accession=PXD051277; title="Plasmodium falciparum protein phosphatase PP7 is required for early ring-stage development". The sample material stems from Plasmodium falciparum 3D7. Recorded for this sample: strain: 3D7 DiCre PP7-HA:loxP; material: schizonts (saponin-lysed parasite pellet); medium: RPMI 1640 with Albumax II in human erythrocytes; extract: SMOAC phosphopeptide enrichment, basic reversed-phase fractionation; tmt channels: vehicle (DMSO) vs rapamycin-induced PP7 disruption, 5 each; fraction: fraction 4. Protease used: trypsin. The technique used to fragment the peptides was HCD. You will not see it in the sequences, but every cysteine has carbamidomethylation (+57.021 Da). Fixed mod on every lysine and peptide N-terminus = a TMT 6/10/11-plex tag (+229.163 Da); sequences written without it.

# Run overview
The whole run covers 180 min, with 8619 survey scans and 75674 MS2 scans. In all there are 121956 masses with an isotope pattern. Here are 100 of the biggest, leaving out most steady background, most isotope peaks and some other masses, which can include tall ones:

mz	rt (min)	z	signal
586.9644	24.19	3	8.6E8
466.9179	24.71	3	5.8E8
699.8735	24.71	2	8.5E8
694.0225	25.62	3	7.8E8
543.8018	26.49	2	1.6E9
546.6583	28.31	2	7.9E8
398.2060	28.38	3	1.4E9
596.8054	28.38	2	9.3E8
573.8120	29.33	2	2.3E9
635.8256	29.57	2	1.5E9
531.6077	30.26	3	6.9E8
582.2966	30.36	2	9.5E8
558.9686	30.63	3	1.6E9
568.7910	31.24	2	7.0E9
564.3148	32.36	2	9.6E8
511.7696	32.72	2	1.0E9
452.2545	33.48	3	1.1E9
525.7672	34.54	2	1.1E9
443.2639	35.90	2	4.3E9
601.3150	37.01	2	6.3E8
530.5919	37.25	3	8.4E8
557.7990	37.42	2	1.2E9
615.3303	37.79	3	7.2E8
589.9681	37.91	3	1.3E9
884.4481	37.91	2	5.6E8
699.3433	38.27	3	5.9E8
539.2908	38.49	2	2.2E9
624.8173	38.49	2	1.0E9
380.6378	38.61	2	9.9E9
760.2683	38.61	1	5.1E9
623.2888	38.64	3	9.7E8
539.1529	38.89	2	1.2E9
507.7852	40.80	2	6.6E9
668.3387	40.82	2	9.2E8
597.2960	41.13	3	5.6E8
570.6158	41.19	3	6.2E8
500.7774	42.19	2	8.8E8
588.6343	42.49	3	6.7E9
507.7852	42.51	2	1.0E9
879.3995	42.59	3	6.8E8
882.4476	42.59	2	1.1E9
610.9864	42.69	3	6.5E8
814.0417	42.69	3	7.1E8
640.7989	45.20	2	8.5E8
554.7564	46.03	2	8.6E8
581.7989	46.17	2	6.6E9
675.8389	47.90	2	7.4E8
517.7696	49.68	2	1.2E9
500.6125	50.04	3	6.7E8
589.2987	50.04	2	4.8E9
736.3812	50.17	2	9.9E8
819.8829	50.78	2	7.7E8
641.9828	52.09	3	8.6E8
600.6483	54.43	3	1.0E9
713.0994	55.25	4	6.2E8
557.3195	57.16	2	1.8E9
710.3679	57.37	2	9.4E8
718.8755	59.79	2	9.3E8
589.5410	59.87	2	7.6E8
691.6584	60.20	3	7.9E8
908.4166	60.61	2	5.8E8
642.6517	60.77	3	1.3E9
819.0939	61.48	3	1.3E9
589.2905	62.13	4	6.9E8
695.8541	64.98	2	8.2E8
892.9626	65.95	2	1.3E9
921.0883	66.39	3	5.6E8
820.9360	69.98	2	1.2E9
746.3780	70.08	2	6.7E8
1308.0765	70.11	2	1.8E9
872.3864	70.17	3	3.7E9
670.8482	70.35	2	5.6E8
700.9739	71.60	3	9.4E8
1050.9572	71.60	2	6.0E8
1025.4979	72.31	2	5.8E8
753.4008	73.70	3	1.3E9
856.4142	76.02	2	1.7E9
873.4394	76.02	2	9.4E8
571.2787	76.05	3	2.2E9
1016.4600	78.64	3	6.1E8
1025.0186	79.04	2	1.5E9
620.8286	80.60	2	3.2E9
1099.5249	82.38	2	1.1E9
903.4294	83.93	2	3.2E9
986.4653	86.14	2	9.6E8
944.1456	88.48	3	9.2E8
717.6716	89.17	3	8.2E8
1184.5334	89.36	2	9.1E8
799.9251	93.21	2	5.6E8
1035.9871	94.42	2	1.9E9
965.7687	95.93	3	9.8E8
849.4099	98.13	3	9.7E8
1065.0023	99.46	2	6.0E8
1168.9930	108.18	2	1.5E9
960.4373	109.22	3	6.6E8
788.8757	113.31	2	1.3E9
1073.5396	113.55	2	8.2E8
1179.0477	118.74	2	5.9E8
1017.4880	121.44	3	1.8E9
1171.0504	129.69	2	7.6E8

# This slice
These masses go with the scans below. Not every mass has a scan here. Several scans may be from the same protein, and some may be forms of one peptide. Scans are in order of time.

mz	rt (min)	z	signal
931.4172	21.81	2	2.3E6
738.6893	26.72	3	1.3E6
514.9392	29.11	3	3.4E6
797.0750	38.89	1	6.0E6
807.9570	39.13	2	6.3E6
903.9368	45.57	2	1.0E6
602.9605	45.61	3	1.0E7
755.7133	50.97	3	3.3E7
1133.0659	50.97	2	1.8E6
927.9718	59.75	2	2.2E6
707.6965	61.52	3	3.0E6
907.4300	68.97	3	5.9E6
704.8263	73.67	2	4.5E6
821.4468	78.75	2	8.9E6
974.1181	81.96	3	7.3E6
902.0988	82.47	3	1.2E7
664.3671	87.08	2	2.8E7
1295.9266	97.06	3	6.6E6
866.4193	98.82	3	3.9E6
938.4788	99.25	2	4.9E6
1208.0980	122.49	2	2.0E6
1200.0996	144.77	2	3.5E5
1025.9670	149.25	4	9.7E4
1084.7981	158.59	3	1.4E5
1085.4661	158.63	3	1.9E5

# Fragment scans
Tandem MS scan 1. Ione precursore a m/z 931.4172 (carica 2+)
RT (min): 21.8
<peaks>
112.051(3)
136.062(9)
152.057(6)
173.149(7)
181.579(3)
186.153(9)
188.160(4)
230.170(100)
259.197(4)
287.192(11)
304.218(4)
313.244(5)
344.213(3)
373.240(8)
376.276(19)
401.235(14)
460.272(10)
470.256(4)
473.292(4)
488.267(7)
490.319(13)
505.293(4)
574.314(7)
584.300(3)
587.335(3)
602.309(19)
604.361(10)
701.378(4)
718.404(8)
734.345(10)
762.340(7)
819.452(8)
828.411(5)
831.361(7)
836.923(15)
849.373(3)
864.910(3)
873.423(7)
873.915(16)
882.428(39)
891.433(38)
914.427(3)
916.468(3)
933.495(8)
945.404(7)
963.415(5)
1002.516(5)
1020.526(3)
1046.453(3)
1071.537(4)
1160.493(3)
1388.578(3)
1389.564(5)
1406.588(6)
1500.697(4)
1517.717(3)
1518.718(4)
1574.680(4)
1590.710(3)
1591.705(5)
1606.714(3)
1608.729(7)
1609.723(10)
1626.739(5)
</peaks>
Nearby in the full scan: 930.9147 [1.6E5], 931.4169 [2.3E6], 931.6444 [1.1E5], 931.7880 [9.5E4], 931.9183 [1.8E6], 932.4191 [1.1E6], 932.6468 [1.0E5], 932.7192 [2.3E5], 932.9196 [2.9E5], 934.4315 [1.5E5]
Peak annotations: tag ion (230.170) | a1 (259.197) | b1 (287.192) | a2 (373.240) | y1 (376.276) | b2 (401.235) | a3 (460.272) | b3-H2O (470.256) | y2-NH3 (473.292) | b3 (488.267) | y2 (490.319) | a4 (574.314) | b4-H2O (584.300) | y3-NH3 (587.335) | b4 (602.309) | y3 (604.361) | y4-NH3 (701.378) | y4 (718.404) | a5 (734.345) | b5 (762.340) | y5 (819.452) | b6-H3PO4 (831.361) | parent-H3PO4++ (882.428) | y6-NH3 (916.468) | y6 (933.495) | b7-H3PO4 (945.404) | y7-H3PO4 (1002.516) | b8-H3PO4 (1046.453) | b9-H3PO4 (1160.493) | b11-H3PO4 (1388.578)
Candidate peptides:
* GNSNCS[+79.9663]NTNNNK	0.98
Protein: Uncharacterized protein (PF3D7_0715200, Q8IBU8)

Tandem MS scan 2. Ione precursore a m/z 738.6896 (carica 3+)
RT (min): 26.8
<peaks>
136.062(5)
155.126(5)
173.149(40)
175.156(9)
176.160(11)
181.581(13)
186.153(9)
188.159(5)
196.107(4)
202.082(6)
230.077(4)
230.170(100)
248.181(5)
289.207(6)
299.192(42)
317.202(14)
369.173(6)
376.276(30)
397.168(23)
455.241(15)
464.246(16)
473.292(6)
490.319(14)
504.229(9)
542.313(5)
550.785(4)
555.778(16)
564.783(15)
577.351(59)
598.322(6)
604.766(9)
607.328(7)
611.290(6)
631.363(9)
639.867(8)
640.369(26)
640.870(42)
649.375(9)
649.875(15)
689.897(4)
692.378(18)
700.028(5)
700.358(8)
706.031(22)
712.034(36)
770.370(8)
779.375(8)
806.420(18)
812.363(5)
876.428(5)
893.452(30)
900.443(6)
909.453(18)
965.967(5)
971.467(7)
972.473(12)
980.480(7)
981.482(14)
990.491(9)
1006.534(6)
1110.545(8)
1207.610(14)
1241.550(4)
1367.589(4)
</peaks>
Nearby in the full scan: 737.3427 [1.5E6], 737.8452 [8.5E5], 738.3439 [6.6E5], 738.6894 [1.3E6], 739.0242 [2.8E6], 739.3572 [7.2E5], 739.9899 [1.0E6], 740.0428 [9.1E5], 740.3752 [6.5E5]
Peak annotations: tag ion (230.170) | a1 (369.173) | y1 (376.276) | b1 (397.168) | b6-H3PO4++ (455.241) | y2-NH3 (473.292) | y2 (490.319) | b6++ (504.229) | b8-H3PO4++ (555.778) | y3 (577.351) | b8++ (604.766) | int(PQRND) (611.290) | y4 (692.378) | parent-H3PO4+++ (706.031) | b12-H3PO4++ (770.370) | y5 (806.420) | y6-NH3 (876.428) | y6 (893.452) | y14-H2O++ (900.443) | y14++ (909.453) | y7 (1006.534) | b8-H3PO4 (1110.545) | y9 (1207.610)
Candidate peptides:
* S[+79.9663]PQRNDSNISNDSNK	0.98
Protein: Protein kinase domain-containing protein (PF3D7_1112100, Q8IIP2)

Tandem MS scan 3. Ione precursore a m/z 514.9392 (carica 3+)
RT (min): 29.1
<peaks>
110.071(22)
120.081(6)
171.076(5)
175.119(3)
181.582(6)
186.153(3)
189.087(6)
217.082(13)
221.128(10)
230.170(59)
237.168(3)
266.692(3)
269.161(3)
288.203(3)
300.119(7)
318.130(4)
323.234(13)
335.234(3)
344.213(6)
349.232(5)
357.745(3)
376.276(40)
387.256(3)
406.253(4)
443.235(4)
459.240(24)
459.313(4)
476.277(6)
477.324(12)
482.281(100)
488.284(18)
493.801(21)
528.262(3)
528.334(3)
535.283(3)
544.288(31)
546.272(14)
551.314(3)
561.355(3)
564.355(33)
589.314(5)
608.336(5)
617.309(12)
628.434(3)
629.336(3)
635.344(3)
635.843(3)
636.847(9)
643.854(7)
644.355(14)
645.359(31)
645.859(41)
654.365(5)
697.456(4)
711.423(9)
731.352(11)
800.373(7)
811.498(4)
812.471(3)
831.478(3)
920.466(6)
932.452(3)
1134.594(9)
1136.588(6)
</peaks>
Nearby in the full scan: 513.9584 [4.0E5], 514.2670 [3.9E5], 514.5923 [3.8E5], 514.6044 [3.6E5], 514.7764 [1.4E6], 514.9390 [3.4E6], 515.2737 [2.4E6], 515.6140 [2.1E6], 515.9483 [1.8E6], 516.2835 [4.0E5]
Peak annotations: tag ion (230.170) | y2++ (266.692) | y3++ (323.234) | b1 (344.213) | y4-H3PO4++ (357.745) | y1 (376.276) | b2 (459.240) | parent-H3PO4+++ (482.281) | y7-H3PO4++ (493.801) | b3-H2O (528.262) | b8-H3PO4++ (535.283) | b3 (546.272) | y8-H3PO4++ (551.314) | a4 (589.314) | b4 (617.309) | y3-NH3 (628.434) | b5 (731.352) | b6-H3PO4 (800.373)
Candidate peptides:
* NDSANS[+79.9663]LRK	0.99
Protein: Uncharacterized protein (PF3D7_0715200, Q8IBU8)

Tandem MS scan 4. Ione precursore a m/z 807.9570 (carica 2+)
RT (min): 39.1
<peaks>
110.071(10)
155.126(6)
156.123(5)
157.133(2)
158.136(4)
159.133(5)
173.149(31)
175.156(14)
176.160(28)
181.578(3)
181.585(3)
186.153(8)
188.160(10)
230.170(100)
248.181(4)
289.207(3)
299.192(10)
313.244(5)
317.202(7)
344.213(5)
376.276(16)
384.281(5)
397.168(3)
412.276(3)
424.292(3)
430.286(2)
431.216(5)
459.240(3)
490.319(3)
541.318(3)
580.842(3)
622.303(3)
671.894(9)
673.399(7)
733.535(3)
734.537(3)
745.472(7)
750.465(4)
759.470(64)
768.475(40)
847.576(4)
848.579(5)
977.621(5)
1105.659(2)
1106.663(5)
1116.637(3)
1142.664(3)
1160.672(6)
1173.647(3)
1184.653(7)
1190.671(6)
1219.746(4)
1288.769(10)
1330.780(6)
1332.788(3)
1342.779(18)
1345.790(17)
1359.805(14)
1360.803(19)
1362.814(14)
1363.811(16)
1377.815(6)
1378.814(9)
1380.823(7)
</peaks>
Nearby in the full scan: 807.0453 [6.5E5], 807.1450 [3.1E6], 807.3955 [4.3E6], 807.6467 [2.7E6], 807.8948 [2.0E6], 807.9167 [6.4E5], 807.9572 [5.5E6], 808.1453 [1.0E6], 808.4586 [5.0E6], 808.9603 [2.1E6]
Peak annotations: tag ion (230.170) | y1 (376.276) | b1 (397.168) | b2-H3PO4 (412.276) | b3-H3PO4 (541.318) | y2 (733.535) | y3 (847.576) | y5 (1105.659)
Candidate peptides:
* S[+79.9663]LEENKK	0.45
* S[+79.9663]IEENKK	0.45
The sequence fits with Ile and with Leu.
Protein: Uncharacterized protein (PF3D7_0715200, Q8IBU8)

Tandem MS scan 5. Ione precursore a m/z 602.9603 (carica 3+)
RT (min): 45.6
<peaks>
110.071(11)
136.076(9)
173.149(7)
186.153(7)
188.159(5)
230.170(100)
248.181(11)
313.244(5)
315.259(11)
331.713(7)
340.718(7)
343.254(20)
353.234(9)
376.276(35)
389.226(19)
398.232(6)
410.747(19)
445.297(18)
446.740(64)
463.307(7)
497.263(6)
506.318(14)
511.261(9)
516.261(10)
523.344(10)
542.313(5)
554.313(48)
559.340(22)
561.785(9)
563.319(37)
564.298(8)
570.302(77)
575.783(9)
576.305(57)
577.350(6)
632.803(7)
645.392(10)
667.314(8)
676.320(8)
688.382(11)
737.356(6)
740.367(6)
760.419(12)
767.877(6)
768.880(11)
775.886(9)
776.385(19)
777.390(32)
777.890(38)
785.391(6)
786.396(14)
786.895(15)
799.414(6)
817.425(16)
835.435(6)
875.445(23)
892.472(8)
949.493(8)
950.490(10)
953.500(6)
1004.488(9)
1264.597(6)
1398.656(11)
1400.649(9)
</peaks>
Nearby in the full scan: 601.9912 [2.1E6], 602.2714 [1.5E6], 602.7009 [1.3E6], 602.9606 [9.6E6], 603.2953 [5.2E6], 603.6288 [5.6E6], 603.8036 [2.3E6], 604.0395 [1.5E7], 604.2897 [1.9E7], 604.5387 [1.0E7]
Peak annotations: imm Y (136.076) | tag ion (230.170) | a1 (315.259) | b3++ (331.713) | b1 (343.254) | y1 (376.276) | b4++ (389.226) | y2-H3PO4 (445.297) | b5++ (446.740) | b2 (506.318) | b6++ (511.261) | y3-H3PO4 (559.340) | parent-H3PO4+++ (570.302) | b7++ (575.783) | b8++ (632.803) | b3-NH3 (645.392) | b9-H3PO4++ (667.314) | y4-H3PO4 (688.382) | b4-NH3 (760.419) | y5-H3PO4 (817.425) | b5-NH3 (875.445) | b5 (892.472) | b6-NH3 (1004.488) | b8 (1264.597)
Candidate peptides:
* IYRDDEENS[+79.9663]K	0.99
Protein: Protein kinase domain-containing protein (PF3D7_1112100, Q8IIP2)

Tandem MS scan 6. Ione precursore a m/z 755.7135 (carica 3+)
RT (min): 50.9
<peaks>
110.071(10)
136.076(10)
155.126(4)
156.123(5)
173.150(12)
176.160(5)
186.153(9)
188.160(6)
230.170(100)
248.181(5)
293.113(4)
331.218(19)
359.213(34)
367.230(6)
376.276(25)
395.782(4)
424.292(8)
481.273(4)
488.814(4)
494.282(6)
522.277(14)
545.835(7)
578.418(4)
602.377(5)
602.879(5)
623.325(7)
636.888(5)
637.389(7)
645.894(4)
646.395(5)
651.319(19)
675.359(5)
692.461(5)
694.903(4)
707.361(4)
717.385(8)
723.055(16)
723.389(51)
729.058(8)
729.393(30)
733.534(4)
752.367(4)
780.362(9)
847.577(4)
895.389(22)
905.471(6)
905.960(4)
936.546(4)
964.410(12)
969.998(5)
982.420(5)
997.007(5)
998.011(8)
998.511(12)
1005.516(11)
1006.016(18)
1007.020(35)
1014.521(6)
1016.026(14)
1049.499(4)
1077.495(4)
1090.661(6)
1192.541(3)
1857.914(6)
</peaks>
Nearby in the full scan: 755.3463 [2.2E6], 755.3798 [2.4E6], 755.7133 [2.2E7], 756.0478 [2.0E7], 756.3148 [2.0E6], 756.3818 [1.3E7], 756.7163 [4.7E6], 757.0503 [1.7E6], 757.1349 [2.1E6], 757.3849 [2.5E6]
Peak annotations: imm Y (136.076) | tag ion (230.170) | a1 (331.218) | b1 (359.213) | y1 (376.276) | y3++ (424.292) | y4++ (488.814) | a2 (494.282) | b2 (522.277) | y5++ (545.835) | y6++ (602.377) | y6++ isotope (602.879) | a3 (623.325) | y7-H3PO4++ (636.888) | y7-H3PO4++ isotope (637.389) | b3 (651.319) | parent-H3PO4+++ (723.055) | y2 (733.534) | a4 (752.367) | b4 (780.362) | y3 (847.577) | b5 (895.389) | b6-H3PO4 (964.410) | b7-H3PO4 (1077.495) | y5 (1090.661)
Candidate peptides:
* EYEEDS[+79.9663]INENKK	0.99
Protein: Protein kinase domain-containing protein (PF3D7_1112100, Q8IIP2)

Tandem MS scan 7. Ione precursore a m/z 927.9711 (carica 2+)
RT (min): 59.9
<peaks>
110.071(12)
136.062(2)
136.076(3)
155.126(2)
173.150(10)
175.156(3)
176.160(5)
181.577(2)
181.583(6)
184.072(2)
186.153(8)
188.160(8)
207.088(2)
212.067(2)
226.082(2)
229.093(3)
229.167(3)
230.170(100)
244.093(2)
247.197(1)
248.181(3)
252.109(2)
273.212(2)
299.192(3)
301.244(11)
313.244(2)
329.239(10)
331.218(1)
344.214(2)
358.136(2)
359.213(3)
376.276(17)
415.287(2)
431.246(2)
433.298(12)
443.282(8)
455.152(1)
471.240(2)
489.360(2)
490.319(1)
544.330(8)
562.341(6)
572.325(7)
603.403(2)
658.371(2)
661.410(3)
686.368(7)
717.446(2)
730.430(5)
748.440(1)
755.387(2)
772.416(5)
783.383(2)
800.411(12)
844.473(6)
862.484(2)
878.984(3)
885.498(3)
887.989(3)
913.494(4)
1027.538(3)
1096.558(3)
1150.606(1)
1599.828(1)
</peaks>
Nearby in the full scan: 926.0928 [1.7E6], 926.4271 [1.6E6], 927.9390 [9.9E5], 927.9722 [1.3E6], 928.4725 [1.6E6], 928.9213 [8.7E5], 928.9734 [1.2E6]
Peak annotations: tag ion (230.170) | a1 (301.244) | b1 (329.239) | int(NEN) (358.136) | y1 (376.276) | a2 (415.287) | y2 (433.298) | b2 (443.282) | a3 (544.330) | y3 (562.341) | b3 (572.325) | a4 (658.371) | y4 (661.410) | b4 (686.368) | y5-H3PO4 (730.430) | a5 (772.416) | b5-NH3 (783.383) | b5 (800.411) | y6-H3PO4 (844.473) | parent-H3PO4++ (878.984) | a6 (885.498) | b6 (913.494) | b7 (1027.538) | b8-H3PO4 (1096.558)
Candidate peptides:
* VNENNINS[+79.9663]VEGK	0.99
Protein: Protein kinase domain-containing protein (PF3D7_1112100, Q8IIP2)

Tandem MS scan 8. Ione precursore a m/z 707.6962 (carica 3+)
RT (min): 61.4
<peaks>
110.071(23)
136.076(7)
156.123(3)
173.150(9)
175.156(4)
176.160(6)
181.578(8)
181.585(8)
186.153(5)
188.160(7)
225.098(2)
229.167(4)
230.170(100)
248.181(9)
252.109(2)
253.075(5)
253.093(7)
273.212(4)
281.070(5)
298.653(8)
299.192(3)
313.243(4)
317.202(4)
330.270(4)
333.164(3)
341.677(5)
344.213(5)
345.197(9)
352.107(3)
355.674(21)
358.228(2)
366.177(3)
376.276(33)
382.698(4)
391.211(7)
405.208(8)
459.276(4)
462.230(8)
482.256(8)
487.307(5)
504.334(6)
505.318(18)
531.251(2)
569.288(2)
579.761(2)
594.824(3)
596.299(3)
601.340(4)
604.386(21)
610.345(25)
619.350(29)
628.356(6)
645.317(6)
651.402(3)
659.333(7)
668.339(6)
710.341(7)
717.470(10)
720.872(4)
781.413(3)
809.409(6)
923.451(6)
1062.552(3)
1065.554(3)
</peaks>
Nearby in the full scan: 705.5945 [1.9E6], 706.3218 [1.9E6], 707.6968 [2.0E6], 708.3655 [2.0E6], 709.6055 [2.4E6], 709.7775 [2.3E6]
Peak annotations: imm H (110.071) | tag ion (230.170) | b3++ (298.653) | a1 (317.202) | b1 (345.197) | b4++ (355.674) | y1 (376.276) | b5++ (405.208) | b6++ (462.230) | b2 (482.256) | y2-H2O (487.307) | y2 (505.318) | b3 (596.299) | y3 (604.386) | b4 (710.341) | y4 (717.470) | a5 (781.413) | b5 (809.409) | b6 (923.451)
Candidate peptides:
* DHNNVNSS[+79.9663]NLIVEK	0.55
* DHNNVNS[+79.9663]SNLIVEK	0.40
Localization is not certain.
Protein: Uncharacterized protein (PF3D7_0715200, Q8IBU8)

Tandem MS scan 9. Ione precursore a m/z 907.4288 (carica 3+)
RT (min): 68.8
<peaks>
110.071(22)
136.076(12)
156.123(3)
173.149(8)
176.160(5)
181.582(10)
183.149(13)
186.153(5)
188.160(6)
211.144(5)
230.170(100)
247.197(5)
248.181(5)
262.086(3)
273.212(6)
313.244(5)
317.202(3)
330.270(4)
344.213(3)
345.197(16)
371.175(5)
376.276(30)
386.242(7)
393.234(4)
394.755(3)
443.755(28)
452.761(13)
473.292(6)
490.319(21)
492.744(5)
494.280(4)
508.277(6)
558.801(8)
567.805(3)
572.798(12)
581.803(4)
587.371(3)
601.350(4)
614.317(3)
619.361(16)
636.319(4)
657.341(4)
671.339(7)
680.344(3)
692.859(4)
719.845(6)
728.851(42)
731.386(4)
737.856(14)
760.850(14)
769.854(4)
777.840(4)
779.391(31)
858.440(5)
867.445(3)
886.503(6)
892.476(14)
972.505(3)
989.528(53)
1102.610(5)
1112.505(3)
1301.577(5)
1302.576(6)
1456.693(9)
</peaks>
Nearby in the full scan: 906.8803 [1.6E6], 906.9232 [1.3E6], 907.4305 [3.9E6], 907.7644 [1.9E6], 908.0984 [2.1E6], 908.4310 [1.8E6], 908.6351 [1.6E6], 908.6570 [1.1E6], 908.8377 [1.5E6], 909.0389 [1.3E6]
Peak annotations: int(IP-CO) (183.149) | int(IP) (211.144) | tag ion (230.170) | int(M[+15.9949]N) (262.086) | a1 (317.202) | b1 (345.197) | int(PLC) (371.175) | y1 (376.276) | b3-H3PO4++ (386.242) | b4-H3PO4++ (443.755) | y2-NH3 (473.292) | y2 (490.319) | b4++ (492.744) | b5-H3PO4++ (508.277) | b6-H3PO4++ (572.798) | y3-H2O (601.350) | y3 (619.361) | y9-H2O++ (657.341) | b9-H3PO4++ (760.850) | y4 (779.391) | b4-H3PO4 (886.503) | y5 (892.476) | y6-NH3 (972.505) | y6 (989.528) | y7 (1102.610)
Candidate peptides:
* DKS[+79.9663]DEEM[+15.9949]NDIPLCENK	0.99
Protein: Protein kinase domain-containing protein (PF3D7_1112100, Q8IIP2)

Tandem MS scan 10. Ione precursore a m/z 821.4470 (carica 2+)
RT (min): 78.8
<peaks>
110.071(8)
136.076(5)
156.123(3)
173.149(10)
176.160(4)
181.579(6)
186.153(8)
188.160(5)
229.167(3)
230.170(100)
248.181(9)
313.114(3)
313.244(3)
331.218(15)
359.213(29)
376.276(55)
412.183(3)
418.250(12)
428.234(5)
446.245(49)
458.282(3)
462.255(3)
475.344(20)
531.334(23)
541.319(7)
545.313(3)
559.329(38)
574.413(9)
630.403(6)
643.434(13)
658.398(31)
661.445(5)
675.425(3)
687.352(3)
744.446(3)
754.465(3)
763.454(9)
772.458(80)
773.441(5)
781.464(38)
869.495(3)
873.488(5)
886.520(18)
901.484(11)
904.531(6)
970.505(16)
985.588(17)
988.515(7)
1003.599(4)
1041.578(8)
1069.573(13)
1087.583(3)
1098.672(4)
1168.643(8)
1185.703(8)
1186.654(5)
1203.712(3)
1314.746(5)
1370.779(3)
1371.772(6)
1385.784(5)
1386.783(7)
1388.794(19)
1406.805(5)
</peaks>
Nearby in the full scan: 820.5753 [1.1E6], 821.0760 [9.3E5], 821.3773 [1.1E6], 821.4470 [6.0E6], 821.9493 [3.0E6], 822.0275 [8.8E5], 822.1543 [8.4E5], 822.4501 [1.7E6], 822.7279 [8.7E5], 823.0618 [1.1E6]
Peak annotations: tag ion (230.170) | a1 (331.218) | b1 (359.213) | y1 (376.276) | a2 (418.250) | b2-H2O (428.234) | b2 (446.245) | y2 (475.344) | a3 (531.334) | b3-H2O (541.319) | b3 (559.329) | y3 (574.413) | a4 (630.403) | y4-H3PO4 (643.434) | b4 (658.398) | parent-H3PO4++ (772.458) | a6 (873.488) | y6-H3PO4 (886.520) | b6 (901.484) | b7-H3PO4 (970.505) | y7-H3PO4 (985.588) | b8-H3PO4 (1069.573) | y8-H3PO4 (1098.672) | b9-H3PO4 (1168.643) | y9-H3PO4 (1185.703)
Candidate peptides:
* ESIVNES[+79.9663]VVK	0.99
Protein: Uncharacterized protein (PF3D7_0715200, Q8IBU8)

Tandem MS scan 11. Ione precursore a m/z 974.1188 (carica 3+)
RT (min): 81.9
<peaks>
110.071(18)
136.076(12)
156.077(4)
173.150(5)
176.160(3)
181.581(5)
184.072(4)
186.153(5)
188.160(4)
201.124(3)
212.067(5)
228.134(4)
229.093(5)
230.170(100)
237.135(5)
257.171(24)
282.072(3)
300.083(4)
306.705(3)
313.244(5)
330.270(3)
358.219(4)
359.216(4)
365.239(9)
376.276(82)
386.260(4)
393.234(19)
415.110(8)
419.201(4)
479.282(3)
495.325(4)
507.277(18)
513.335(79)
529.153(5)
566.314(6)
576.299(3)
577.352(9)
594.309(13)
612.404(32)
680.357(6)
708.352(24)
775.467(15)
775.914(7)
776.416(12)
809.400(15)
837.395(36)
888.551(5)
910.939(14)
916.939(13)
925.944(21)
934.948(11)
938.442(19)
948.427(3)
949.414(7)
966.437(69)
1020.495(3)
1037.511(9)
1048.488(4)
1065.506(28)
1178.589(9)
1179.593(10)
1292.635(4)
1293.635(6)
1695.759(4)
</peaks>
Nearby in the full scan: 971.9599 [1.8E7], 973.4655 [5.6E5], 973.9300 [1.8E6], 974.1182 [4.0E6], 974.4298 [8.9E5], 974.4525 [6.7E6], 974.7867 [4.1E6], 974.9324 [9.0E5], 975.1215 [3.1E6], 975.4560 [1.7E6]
Peak annotations: imm H (110.071) | imm Y (136.076) | int(LN) (228.134) | int(NN) (229.093) | tag ion (230.170) | int(VH) (237.135) | y2++ (257.171) | y3++ (306.705) | a1 (365.239) | y1 (376.276) | b1 (393.234) | a2 (479.282) | y2-H2O (495.325) | b2 (507.277) | y2 (513.335) | a3 (566.314) | b3-H2O (576.299) | b3 (594.309) | y3 (612.404) | a4 (680.357) | b4 (708.352) | y4 (775.467) | a5 (809.400) | b5 (837.395) | y5 (888.551) | a6 (938.442) | b6-H2O (948.427) | b6-NH3 (949.414) | b6 (966.437) | a7 (1037.511) | b7-NH3 (1048.488) | b7 (1065.506) | b8 (1178.589) | b8 isotope (1179.593) | b9 (1292.635)
Candidate peptides:
* YNSNEEVLNNNS[+79.9663]DDDLYVHK	0.99
Protein: Protein kinase domain-containing protein (PF3D7_1112100, Q8IIP2)

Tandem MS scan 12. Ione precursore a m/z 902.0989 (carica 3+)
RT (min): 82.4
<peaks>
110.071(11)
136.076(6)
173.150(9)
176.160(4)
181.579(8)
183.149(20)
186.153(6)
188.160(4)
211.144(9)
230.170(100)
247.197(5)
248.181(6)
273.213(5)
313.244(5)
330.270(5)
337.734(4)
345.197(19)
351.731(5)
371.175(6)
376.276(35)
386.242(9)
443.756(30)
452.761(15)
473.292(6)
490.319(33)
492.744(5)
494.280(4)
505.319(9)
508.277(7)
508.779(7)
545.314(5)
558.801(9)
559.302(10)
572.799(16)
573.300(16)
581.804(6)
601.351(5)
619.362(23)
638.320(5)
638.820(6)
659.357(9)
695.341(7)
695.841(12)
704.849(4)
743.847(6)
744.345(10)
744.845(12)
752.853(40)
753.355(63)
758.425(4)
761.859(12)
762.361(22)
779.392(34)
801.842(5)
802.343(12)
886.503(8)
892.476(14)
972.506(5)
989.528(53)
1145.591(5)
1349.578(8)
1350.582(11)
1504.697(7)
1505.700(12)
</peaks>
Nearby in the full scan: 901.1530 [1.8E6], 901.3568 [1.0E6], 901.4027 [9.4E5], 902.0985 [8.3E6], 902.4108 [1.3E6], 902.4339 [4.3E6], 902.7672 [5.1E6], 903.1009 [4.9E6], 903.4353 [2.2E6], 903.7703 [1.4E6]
Relative to scan 9, this peptide measures about 15.99 Da lighter. Shared peaks include that scan's b1, b4++, y1, y2, y3, y4, y5 and y6.
Peak annotations: int(IP-CO) (183.149) | int(IP) (211.144) | tag ion (230.170) | b1 (345.197) | b2++ (351.731) | int(PLC) (371.175) | y1 (376.276) | b3-H3PO4++ (386.242) | b4-H3PO4++ (443.756) | y2-NH3 (473.292) | y2 (490.319) | b4++ (492.744) | b5-H3PO4++ (508.277) | b5-H3PO4++ isotope (508.779) | b6-H3PO4++ (572.799) | b6-H3PO4++ isotope (573.300) | y3-H2O (601.351) | y3 (619.362) | b7-H3PO4++ (638.320) | b7-H3PO4++ isotope (638.820) | b8-H3PO4++ (695.341) | b8-H3PO4++ isotope (695.841) | b9-H3PO4++ (752.853) | b9-H3PO4++ isotope (753.355) | y4-NH3 (762.361) | y4 (779.392) | b9++ (801.842) | b4-H3PO4 (886.503) | y5 (892.476) | y6-NH3 (972.506) | y6 (989.528) | b9-H3PO4 (1504.697) | b9-H3PO4 isotope (1505.700)
Candidate peptides:
* DKS[+79.9663]DEEMNDIPLCENK	0.99
Protein: Protein kinase domain-containing protein (PF3D7_1112100, Q8IIP2)

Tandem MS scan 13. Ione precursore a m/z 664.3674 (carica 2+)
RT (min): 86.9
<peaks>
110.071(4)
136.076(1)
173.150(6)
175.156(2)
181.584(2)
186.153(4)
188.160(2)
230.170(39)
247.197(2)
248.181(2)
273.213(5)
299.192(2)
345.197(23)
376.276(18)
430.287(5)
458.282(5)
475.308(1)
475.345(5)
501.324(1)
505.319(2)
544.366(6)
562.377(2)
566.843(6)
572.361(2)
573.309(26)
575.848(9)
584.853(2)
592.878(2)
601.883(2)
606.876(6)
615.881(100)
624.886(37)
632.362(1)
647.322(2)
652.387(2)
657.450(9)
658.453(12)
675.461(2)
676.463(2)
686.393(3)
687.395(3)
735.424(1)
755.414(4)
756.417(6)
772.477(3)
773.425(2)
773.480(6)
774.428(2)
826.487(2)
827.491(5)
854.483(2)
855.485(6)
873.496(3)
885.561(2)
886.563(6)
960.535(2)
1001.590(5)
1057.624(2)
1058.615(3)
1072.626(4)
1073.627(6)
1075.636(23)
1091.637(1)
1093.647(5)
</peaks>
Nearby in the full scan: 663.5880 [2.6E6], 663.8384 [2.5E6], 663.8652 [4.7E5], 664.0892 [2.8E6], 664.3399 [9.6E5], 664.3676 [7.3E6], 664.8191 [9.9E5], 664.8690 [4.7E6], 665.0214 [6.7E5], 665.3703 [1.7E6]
Peak annotations: tag ion (230.170) | b1 (345.197) | y1 (376.276) | a2 (430.287) | b2 (458.282) | y2 (475.345) | y3-H3PO4 (544.366) | b3 (573.309) | y4-H3PO4 (657.450) | b4 (686.393) | y5-H3PO4 (772.477) | b6-H3PO4 (854.483) | y6-H3PO4 (885.561)
Candidate peptides:
* DIDIS[+79.9663]VK	0.99
Protein: Protein kinase domain-containing protein (PF3D7_1112100, Q8IIP2)

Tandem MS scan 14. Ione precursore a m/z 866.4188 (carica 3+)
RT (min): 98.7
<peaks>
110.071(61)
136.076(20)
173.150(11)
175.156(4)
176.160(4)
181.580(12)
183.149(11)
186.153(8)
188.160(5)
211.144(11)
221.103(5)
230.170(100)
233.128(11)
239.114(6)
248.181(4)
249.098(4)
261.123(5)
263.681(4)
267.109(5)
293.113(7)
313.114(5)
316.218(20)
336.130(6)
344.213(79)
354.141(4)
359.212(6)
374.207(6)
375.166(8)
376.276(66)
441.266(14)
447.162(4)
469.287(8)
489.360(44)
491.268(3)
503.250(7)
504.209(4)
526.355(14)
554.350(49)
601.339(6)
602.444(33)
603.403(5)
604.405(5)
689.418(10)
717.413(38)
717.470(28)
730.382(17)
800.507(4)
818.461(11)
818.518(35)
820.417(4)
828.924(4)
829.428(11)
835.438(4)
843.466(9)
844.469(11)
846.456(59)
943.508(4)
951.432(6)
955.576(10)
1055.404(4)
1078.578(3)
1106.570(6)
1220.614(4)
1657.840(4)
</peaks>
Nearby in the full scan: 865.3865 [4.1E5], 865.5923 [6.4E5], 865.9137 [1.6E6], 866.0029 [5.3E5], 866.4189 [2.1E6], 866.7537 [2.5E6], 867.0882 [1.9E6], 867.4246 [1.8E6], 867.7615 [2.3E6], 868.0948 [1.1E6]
Peak annotations: imm H (110.071) | tag ion (230.170) | b1 (359.212) | y1 (376.276) | y2 (489.360) | b3 (601.339) | y3 (603.403) | b4 (730.382) | b5 (843.466)
Candidate peptides:
* ELEEIHIDS[+79.9663]M[+15.9949]DEEVNIK	0.90
Protein: Protein kinase domain-containing protein (PF3D7_1112100, Q8IIP2)

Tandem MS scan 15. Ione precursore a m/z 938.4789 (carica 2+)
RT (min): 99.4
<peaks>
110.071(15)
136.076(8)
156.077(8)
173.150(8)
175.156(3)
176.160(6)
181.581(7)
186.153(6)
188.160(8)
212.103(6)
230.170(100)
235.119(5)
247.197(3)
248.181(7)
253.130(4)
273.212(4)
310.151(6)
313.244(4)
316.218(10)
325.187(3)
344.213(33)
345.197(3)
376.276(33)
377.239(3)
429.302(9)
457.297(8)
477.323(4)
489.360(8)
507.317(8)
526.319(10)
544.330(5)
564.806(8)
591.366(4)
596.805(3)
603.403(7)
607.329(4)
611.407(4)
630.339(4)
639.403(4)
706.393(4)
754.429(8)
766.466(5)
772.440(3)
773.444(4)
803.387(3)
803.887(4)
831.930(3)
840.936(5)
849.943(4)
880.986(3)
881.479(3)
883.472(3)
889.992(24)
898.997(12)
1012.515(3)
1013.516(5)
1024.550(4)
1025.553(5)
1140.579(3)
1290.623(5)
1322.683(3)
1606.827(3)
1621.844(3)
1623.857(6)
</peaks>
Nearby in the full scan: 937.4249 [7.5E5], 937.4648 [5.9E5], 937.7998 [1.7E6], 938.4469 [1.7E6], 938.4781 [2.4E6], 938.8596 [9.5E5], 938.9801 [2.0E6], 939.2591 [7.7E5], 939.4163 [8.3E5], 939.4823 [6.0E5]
Peak annotations: imm Y (136.076) | tag ion (230.170) | a1 (316.218) | b1 (344.213) | y1 (376.276) | a2 (429.302) | b2 (457.297) | y2 (489.360) | b3-H3PO4 (526.319) | y3 (603.403) | b4-H3PO4 (639.403) | b5-H3PO4 (754.429) | y4 (766.466) | b6-H3PO4 (883.472) | b7-H3PO4 (1012.515) | y6 (1024.550)
Candidate peptides:
* NIS[+79.9663]IDEEYNLK	0.99
Protein: Protein kinase domain-containing protein (PF3D7_1112100, Q8IIP2)

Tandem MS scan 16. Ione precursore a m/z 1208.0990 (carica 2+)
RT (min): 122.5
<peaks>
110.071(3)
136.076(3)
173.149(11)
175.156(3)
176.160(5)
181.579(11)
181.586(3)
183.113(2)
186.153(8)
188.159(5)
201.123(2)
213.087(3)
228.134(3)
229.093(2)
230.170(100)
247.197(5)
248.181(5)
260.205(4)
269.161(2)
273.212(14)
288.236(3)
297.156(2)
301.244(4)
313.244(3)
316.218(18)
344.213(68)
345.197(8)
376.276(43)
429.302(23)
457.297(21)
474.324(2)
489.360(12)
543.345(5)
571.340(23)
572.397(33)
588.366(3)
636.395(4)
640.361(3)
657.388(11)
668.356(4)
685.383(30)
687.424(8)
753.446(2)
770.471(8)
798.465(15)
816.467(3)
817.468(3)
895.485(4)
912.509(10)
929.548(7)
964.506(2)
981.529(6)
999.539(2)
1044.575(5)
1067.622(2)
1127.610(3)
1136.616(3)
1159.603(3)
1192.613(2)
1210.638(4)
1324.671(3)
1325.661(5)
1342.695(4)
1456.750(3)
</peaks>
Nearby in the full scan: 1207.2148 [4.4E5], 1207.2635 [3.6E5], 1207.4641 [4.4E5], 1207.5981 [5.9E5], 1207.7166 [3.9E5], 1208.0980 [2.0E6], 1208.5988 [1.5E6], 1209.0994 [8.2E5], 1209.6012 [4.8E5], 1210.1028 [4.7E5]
Peak annotations: int(IN) (228.134) | int(NN) (229.093) | tag ion (230.170) | a1 (316.218) | b1 (344.213) | y1 (376.276) | a2 (429.302) | b2 (457.297) | y2 (489.360) | a3 (543.345) | b3 (571.340) | y3-CH4SO (572.397) | y3 (636.395) | a4 (657.388) | b4-NH3 (668.356) | b4 (685.383) | y4-CH4SO (687.424) | a5 (770.471) | b5 (798.465) | y5-CH4SO (816.467) | y5-CH4SO isotope (817.468) | b6-NH3 (895.485) | b6 (912.509) | y6-CH4SO (929.548) | b7-H3PO4 (981.529) | y7-CH4SO (1044.575) | y8-CH4SO (1159.603) | b10-H3PO4 (1324.671)
Candidate peptides:
* NINNLNS[+79.9663]LDDLEDM[+15.9949]IK	0.99
Protein: Protein kinase domain-containing protein (PF3D7_1112100, Q8IIP2)

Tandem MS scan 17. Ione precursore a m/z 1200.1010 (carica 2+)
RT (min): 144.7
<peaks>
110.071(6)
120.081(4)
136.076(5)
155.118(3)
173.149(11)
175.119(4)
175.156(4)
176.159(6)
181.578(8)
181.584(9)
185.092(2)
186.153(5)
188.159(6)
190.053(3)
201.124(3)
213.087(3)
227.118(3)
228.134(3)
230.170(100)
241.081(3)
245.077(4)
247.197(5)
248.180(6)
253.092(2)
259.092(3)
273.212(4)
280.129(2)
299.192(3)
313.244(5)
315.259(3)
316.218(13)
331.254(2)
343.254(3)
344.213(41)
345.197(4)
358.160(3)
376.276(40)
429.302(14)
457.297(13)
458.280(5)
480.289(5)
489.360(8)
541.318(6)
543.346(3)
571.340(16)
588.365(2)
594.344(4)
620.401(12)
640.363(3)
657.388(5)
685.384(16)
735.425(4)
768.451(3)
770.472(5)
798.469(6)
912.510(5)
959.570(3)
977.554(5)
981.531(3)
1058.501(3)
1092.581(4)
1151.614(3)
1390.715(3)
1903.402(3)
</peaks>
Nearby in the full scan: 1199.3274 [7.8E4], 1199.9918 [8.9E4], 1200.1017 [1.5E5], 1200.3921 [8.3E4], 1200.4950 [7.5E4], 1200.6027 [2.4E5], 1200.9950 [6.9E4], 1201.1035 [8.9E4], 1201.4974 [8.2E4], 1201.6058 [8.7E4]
Relative to scan 16, this peptide measures about 16.00 Da lighter. Recurring here: scan 16's b1, b2, b3, b4, b5, b6, y1 and y2. Moved by the same mass: that scan's y3 to 620.401.
Peak annotations: int(IN) (228.134) | tag ion (230.170) | int(ED) (245.077) | a1 (316.218) | b1 (344.213) | int(DLE) (358.160) | y1 (376.276) | a2 (429.302) | b2 (457.297) | y2 (489.360) | a3 (543.346) | b3 (571.340) | y3 (620.401) | a4 (657.388) | b4 (685.384) | y4 (735.425) | a5 (770.472) | b5 (798.469) | b6 (912.510) | y6 (977.554) | b7-H3PO4 (981.531) | y7 (1092.581)
Candidate peptides:
* NINNLNS[+79.9663]LDDLEDMIK	0.99
Protein: Protein kinase domain-containing protein (PF3D7_1112100, Q8IIP2)

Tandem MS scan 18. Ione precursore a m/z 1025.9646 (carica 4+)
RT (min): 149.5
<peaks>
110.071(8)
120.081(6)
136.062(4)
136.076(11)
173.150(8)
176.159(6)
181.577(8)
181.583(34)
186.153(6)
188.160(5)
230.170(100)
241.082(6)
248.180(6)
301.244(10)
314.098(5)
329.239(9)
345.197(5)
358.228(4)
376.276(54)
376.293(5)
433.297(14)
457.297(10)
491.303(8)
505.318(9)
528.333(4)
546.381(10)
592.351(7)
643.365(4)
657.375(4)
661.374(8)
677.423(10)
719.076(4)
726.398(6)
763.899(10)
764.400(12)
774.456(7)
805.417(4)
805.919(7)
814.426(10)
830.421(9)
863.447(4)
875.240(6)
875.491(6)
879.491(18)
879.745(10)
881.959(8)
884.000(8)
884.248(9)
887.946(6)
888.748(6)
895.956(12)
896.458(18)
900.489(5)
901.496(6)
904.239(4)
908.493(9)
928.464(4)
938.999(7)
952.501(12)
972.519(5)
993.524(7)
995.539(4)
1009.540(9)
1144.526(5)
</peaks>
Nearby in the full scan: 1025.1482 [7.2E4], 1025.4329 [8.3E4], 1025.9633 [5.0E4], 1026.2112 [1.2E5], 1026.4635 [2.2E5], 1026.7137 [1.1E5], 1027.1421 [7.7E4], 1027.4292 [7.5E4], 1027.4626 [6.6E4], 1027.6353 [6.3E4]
Peak annotations: imm H (110.071) | imm F (120.081) | imm Y (136.076) | tag ion (230.170) | b1 (358.228) | y1 (376.276) | y2 (491.303) | y3 (592.351) | y4-H3PO4 (661.374) | b11++ (763.899) | b11++ isotope (764.400) | y5-H3PO4 (774.456) | b12-H2O++ (805.417) | b12-H2O++ isotope (805.919) | b12++ (814.426) | b13++ (895.956) | b13++ isotope (896.458) | b14++ (952.501)
Candidate peptides:
* QHVNTIREGFDTYILIDDDNDNDT[+79.9663]DIS[+79.9663]TDK	0.85
Protein: Uncharacterized protein (PF3D7_0715200, Q8IBU8)

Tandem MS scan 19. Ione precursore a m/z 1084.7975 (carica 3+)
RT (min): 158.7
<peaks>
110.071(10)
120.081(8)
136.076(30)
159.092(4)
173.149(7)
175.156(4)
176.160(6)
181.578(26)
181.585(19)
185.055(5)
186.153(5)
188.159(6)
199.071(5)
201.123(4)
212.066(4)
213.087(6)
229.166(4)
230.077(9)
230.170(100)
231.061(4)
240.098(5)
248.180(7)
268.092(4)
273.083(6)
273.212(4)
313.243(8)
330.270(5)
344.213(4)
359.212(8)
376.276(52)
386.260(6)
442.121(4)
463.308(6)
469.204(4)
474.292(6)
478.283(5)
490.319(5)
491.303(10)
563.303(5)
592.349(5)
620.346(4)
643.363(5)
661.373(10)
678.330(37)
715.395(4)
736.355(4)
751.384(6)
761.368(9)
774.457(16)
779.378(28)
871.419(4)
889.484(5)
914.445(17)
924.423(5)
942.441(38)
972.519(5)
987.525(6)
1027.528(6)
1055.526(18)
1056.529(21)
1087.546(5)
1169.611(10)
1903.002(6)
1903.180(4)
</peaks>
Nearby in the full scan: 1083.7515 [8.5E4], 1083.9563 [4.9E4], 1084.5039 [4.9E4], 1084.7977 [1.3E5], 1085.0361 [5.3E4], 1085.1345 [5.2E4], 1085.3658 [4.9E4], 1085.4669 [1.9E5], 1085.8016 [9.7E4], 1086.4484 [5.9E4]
Compared with scan 18, the neutral mass is about 848.46 Da lighter. The peaks in common include that scan's y1, y2 and y3.
Peak annotations: imm F (120.081) | imm Y (136.076) | int(DN) (230.077) | tag ion (230.170) | int(DD) (231.061) | b1 (359.212) | y1 (376.276) | y2 (491.303) | b3 (563.303) | y3 (592.349) | y4-H3PO4 (661.373) | b4 (678.330) | a5 (751.384) | b5-H2O (761.368) | y5-H3PO4 (774.457) | b5 (779.378) | y6-H3PO4 (889.484) | a6 (914.445) | b6-H2O (924.423) | b6 (942.441) | a7 (1027.528) | b7 (1055.526) | b7 isotope (1056.529)
Candidate peptides:
* EGFDTYILIDDDNDNDT[+79.9663]DIS[+79.9663]TDK	0.98
Protein: Uncharacterized protein (PF3D7_0715200, Q8IBU8)

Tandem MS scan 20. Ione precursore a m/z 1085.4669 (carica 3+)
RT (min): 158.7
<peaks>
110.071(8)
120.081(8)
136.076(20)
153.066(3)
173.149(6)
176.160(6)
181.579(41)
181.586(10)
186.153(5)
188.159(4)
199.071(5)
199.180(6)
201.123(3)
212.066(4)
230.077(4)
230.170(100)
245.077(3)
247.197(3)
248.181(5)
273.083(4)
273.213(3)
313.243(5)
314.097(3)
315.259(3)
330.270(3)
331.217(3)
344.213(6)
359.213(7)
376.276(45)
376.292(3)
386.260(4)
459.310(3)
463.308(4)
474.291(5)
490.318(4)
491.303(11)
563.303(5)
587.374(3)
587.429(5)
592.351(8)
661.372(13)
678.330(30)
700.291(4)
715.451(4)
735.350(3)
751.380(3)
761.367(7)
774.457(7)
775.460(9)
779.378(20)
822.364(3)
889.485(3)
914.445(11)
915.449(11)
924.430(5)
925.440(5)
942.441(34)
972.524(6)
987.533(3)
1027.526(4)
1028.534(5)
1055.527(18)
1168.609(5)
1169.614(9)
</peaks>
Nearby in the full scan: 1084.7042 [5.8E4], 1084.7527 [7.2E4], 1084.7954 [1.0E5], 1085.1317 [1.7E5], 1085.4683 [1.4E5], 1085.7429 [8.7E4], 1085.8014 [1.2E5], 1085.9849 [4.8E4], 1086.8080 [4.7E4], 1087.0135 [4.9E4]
Peak annotations: imm F (120.081) | imm Y (136.076) | int(DN) (230.077) | tag ion (230.170) | a1 (331.217) | b1 (359.213) | y1 (376.276) | y2 (491.303) | b3 (563.303) | y3 (592.351) | y4-H3PO4 (661.372) | b4 (678.330) | a5 (751.380) | b5-H2O (761.367) | y5-H3PO4 (774.457) | y5-H3PO4 isotope (775.460) | b5 (779.378) | y6-H3PO4 (889.485) | a6 (914.445) | a6 isotope (915.449) | b6-H2O (924.430) | b6-H2O isotope (925.440) | b6 (942.441) | a7 (1027.526) | a7 isotope (1028.534) | b7 (1055.527) | b8 (1168.609) | b8 isotope (1169.614)
Candidate peptides:
* EGFDTYILIDDDNDNDT[+79.9663]DIS[+79.9663]TDK as its M+2 isotope	0.95
Protein: Uncharacterized protein (PF3D7_0715200, Q8IBU8)

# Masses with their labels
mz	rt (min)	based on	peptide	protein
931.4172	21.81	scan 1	GNSNCS[+79.9663]NTNNNK	Uncharacterized protein (Q8IBU8)
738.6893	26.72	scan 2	S[+79.9663]PQRNDSNISNDSNK	Protein kinase domain-containing protein (Q8IIP2)
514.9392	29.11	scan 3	NDSANS[+79.9663]LRK	Uncharacterized protein (Q8IBU8)
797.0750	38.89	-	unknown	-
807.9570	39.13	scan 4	S[+79.9663]LEENKK (I or L uncertain)	Uncharacterized protein (Q8IBU8)
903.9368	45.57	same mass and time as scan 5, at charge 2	IYRDDEENS[+79.9663]K	Protein kinase domain-containing protein (Q8IIP2)
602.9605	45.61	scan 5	IYRDDEENS[+79.9663]K	Protein kinase domain-containing protein (Q8IIP2)
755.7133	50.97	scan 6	EYEEDS[+79.9663]INENKK	Protein kinase domain-containing protein (Q8IIP2)
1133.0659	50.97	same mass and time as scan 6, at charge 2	EYEEDS[+79.9663]INENKK	Protein kinase domain-containing protein (Q8IIP2)
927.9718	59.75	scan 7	VNENNINS[+79.9663]VEGK	Protein kinase domain-containing protein (Q8IIP2)
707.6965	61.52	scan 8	DHNNVNSS[+79.9663]NLIVEK (site uncertain)	Uncharacterized protein (Q8IBU8)
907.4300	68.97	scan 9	DKS[+79.9663]DEEM[+15.9949]NDIPLCENK	Protein kinase domain-containing protein (Q8IIP2)
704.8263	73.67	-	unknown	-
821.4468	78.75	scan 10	ESIVNES[+79.9663]VVK	Uncharacterized protein (Q8IBU8)
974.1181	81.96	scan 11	YNSNEEVLNNNS[+79.9663]DDDLYVHK	Protein kinase domain-containing protein (Q8IIP2)
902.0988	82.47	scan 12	DKS[+79.9663]DEEMNDIPLCENK	Protein kinase domain-containing protein (Q8IIP2)
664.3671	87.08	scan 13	DIDIS[+79.9663]VK	Protein kinase domain-containing protein (Q8IIP2)
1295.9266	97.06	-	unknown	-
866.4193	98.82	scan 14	ELEEIHIDS[+79.9663]M[+15.9949]DEEVNIK	Protein kinase domain-containing protein (Q8IIP2)
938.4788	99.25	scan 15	NIS[+79.9663]IDEEYNLK	Protein kinase domain-containing protein (Q8IIP2)
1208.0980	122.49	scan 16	NINNLNS[+79.9663]LDDLEDM[+15.9949]IK	Protein kinase domain-containing protein (Q8IIP2)
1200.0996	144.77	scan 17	NINNLNS[+79.9663]LDDLEDMIK	Protein kinase domain-containing protein (Q8IIP2)
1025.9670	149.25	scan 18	QHVNTIREGFDTYILIDDDNDNDT[+79.9663]DIS[+79.9663]TDK	Uncharacterized protein (Q8IBU8)
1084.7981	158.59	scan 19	EGFDTYILIDDDNDNDT[+79.9663]DIS[+79.9663]TDK	Uncharacterized protein (Q8IBU8)
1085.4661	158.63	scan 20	EGFDTYILIDDDNDNDT[+79.9663]DIS[+79.9663]TDK as its M+2 isotope	Uncharacterized protein (Q8IBU8)

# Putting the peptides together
- Scans 1, 3, 4, 8, 10, 18, 19 and 20: 7 peptides of Uncharacterized protein (PF3D7_0715200, Q8IBU8). These scans cover residues 279-292, 401-407, 1521-1532, 1573-1602, 1808-1816 and 1901-1910 of its 2206 residues.
- Scans 2, 5, 6, 7, 9, 11, 12, 13, 14, 15, 16 and 17: 10 peptides of Protein kinase domain-containing protein (PF3D7_1112100, Q8IIP2). These scans cover residues 207-222, 672-683, 956-962, 1168-1190, 1266-1282, 1618-1627, 2039-2054, 2157-2176 and 2199-2213 of its 2460 residues.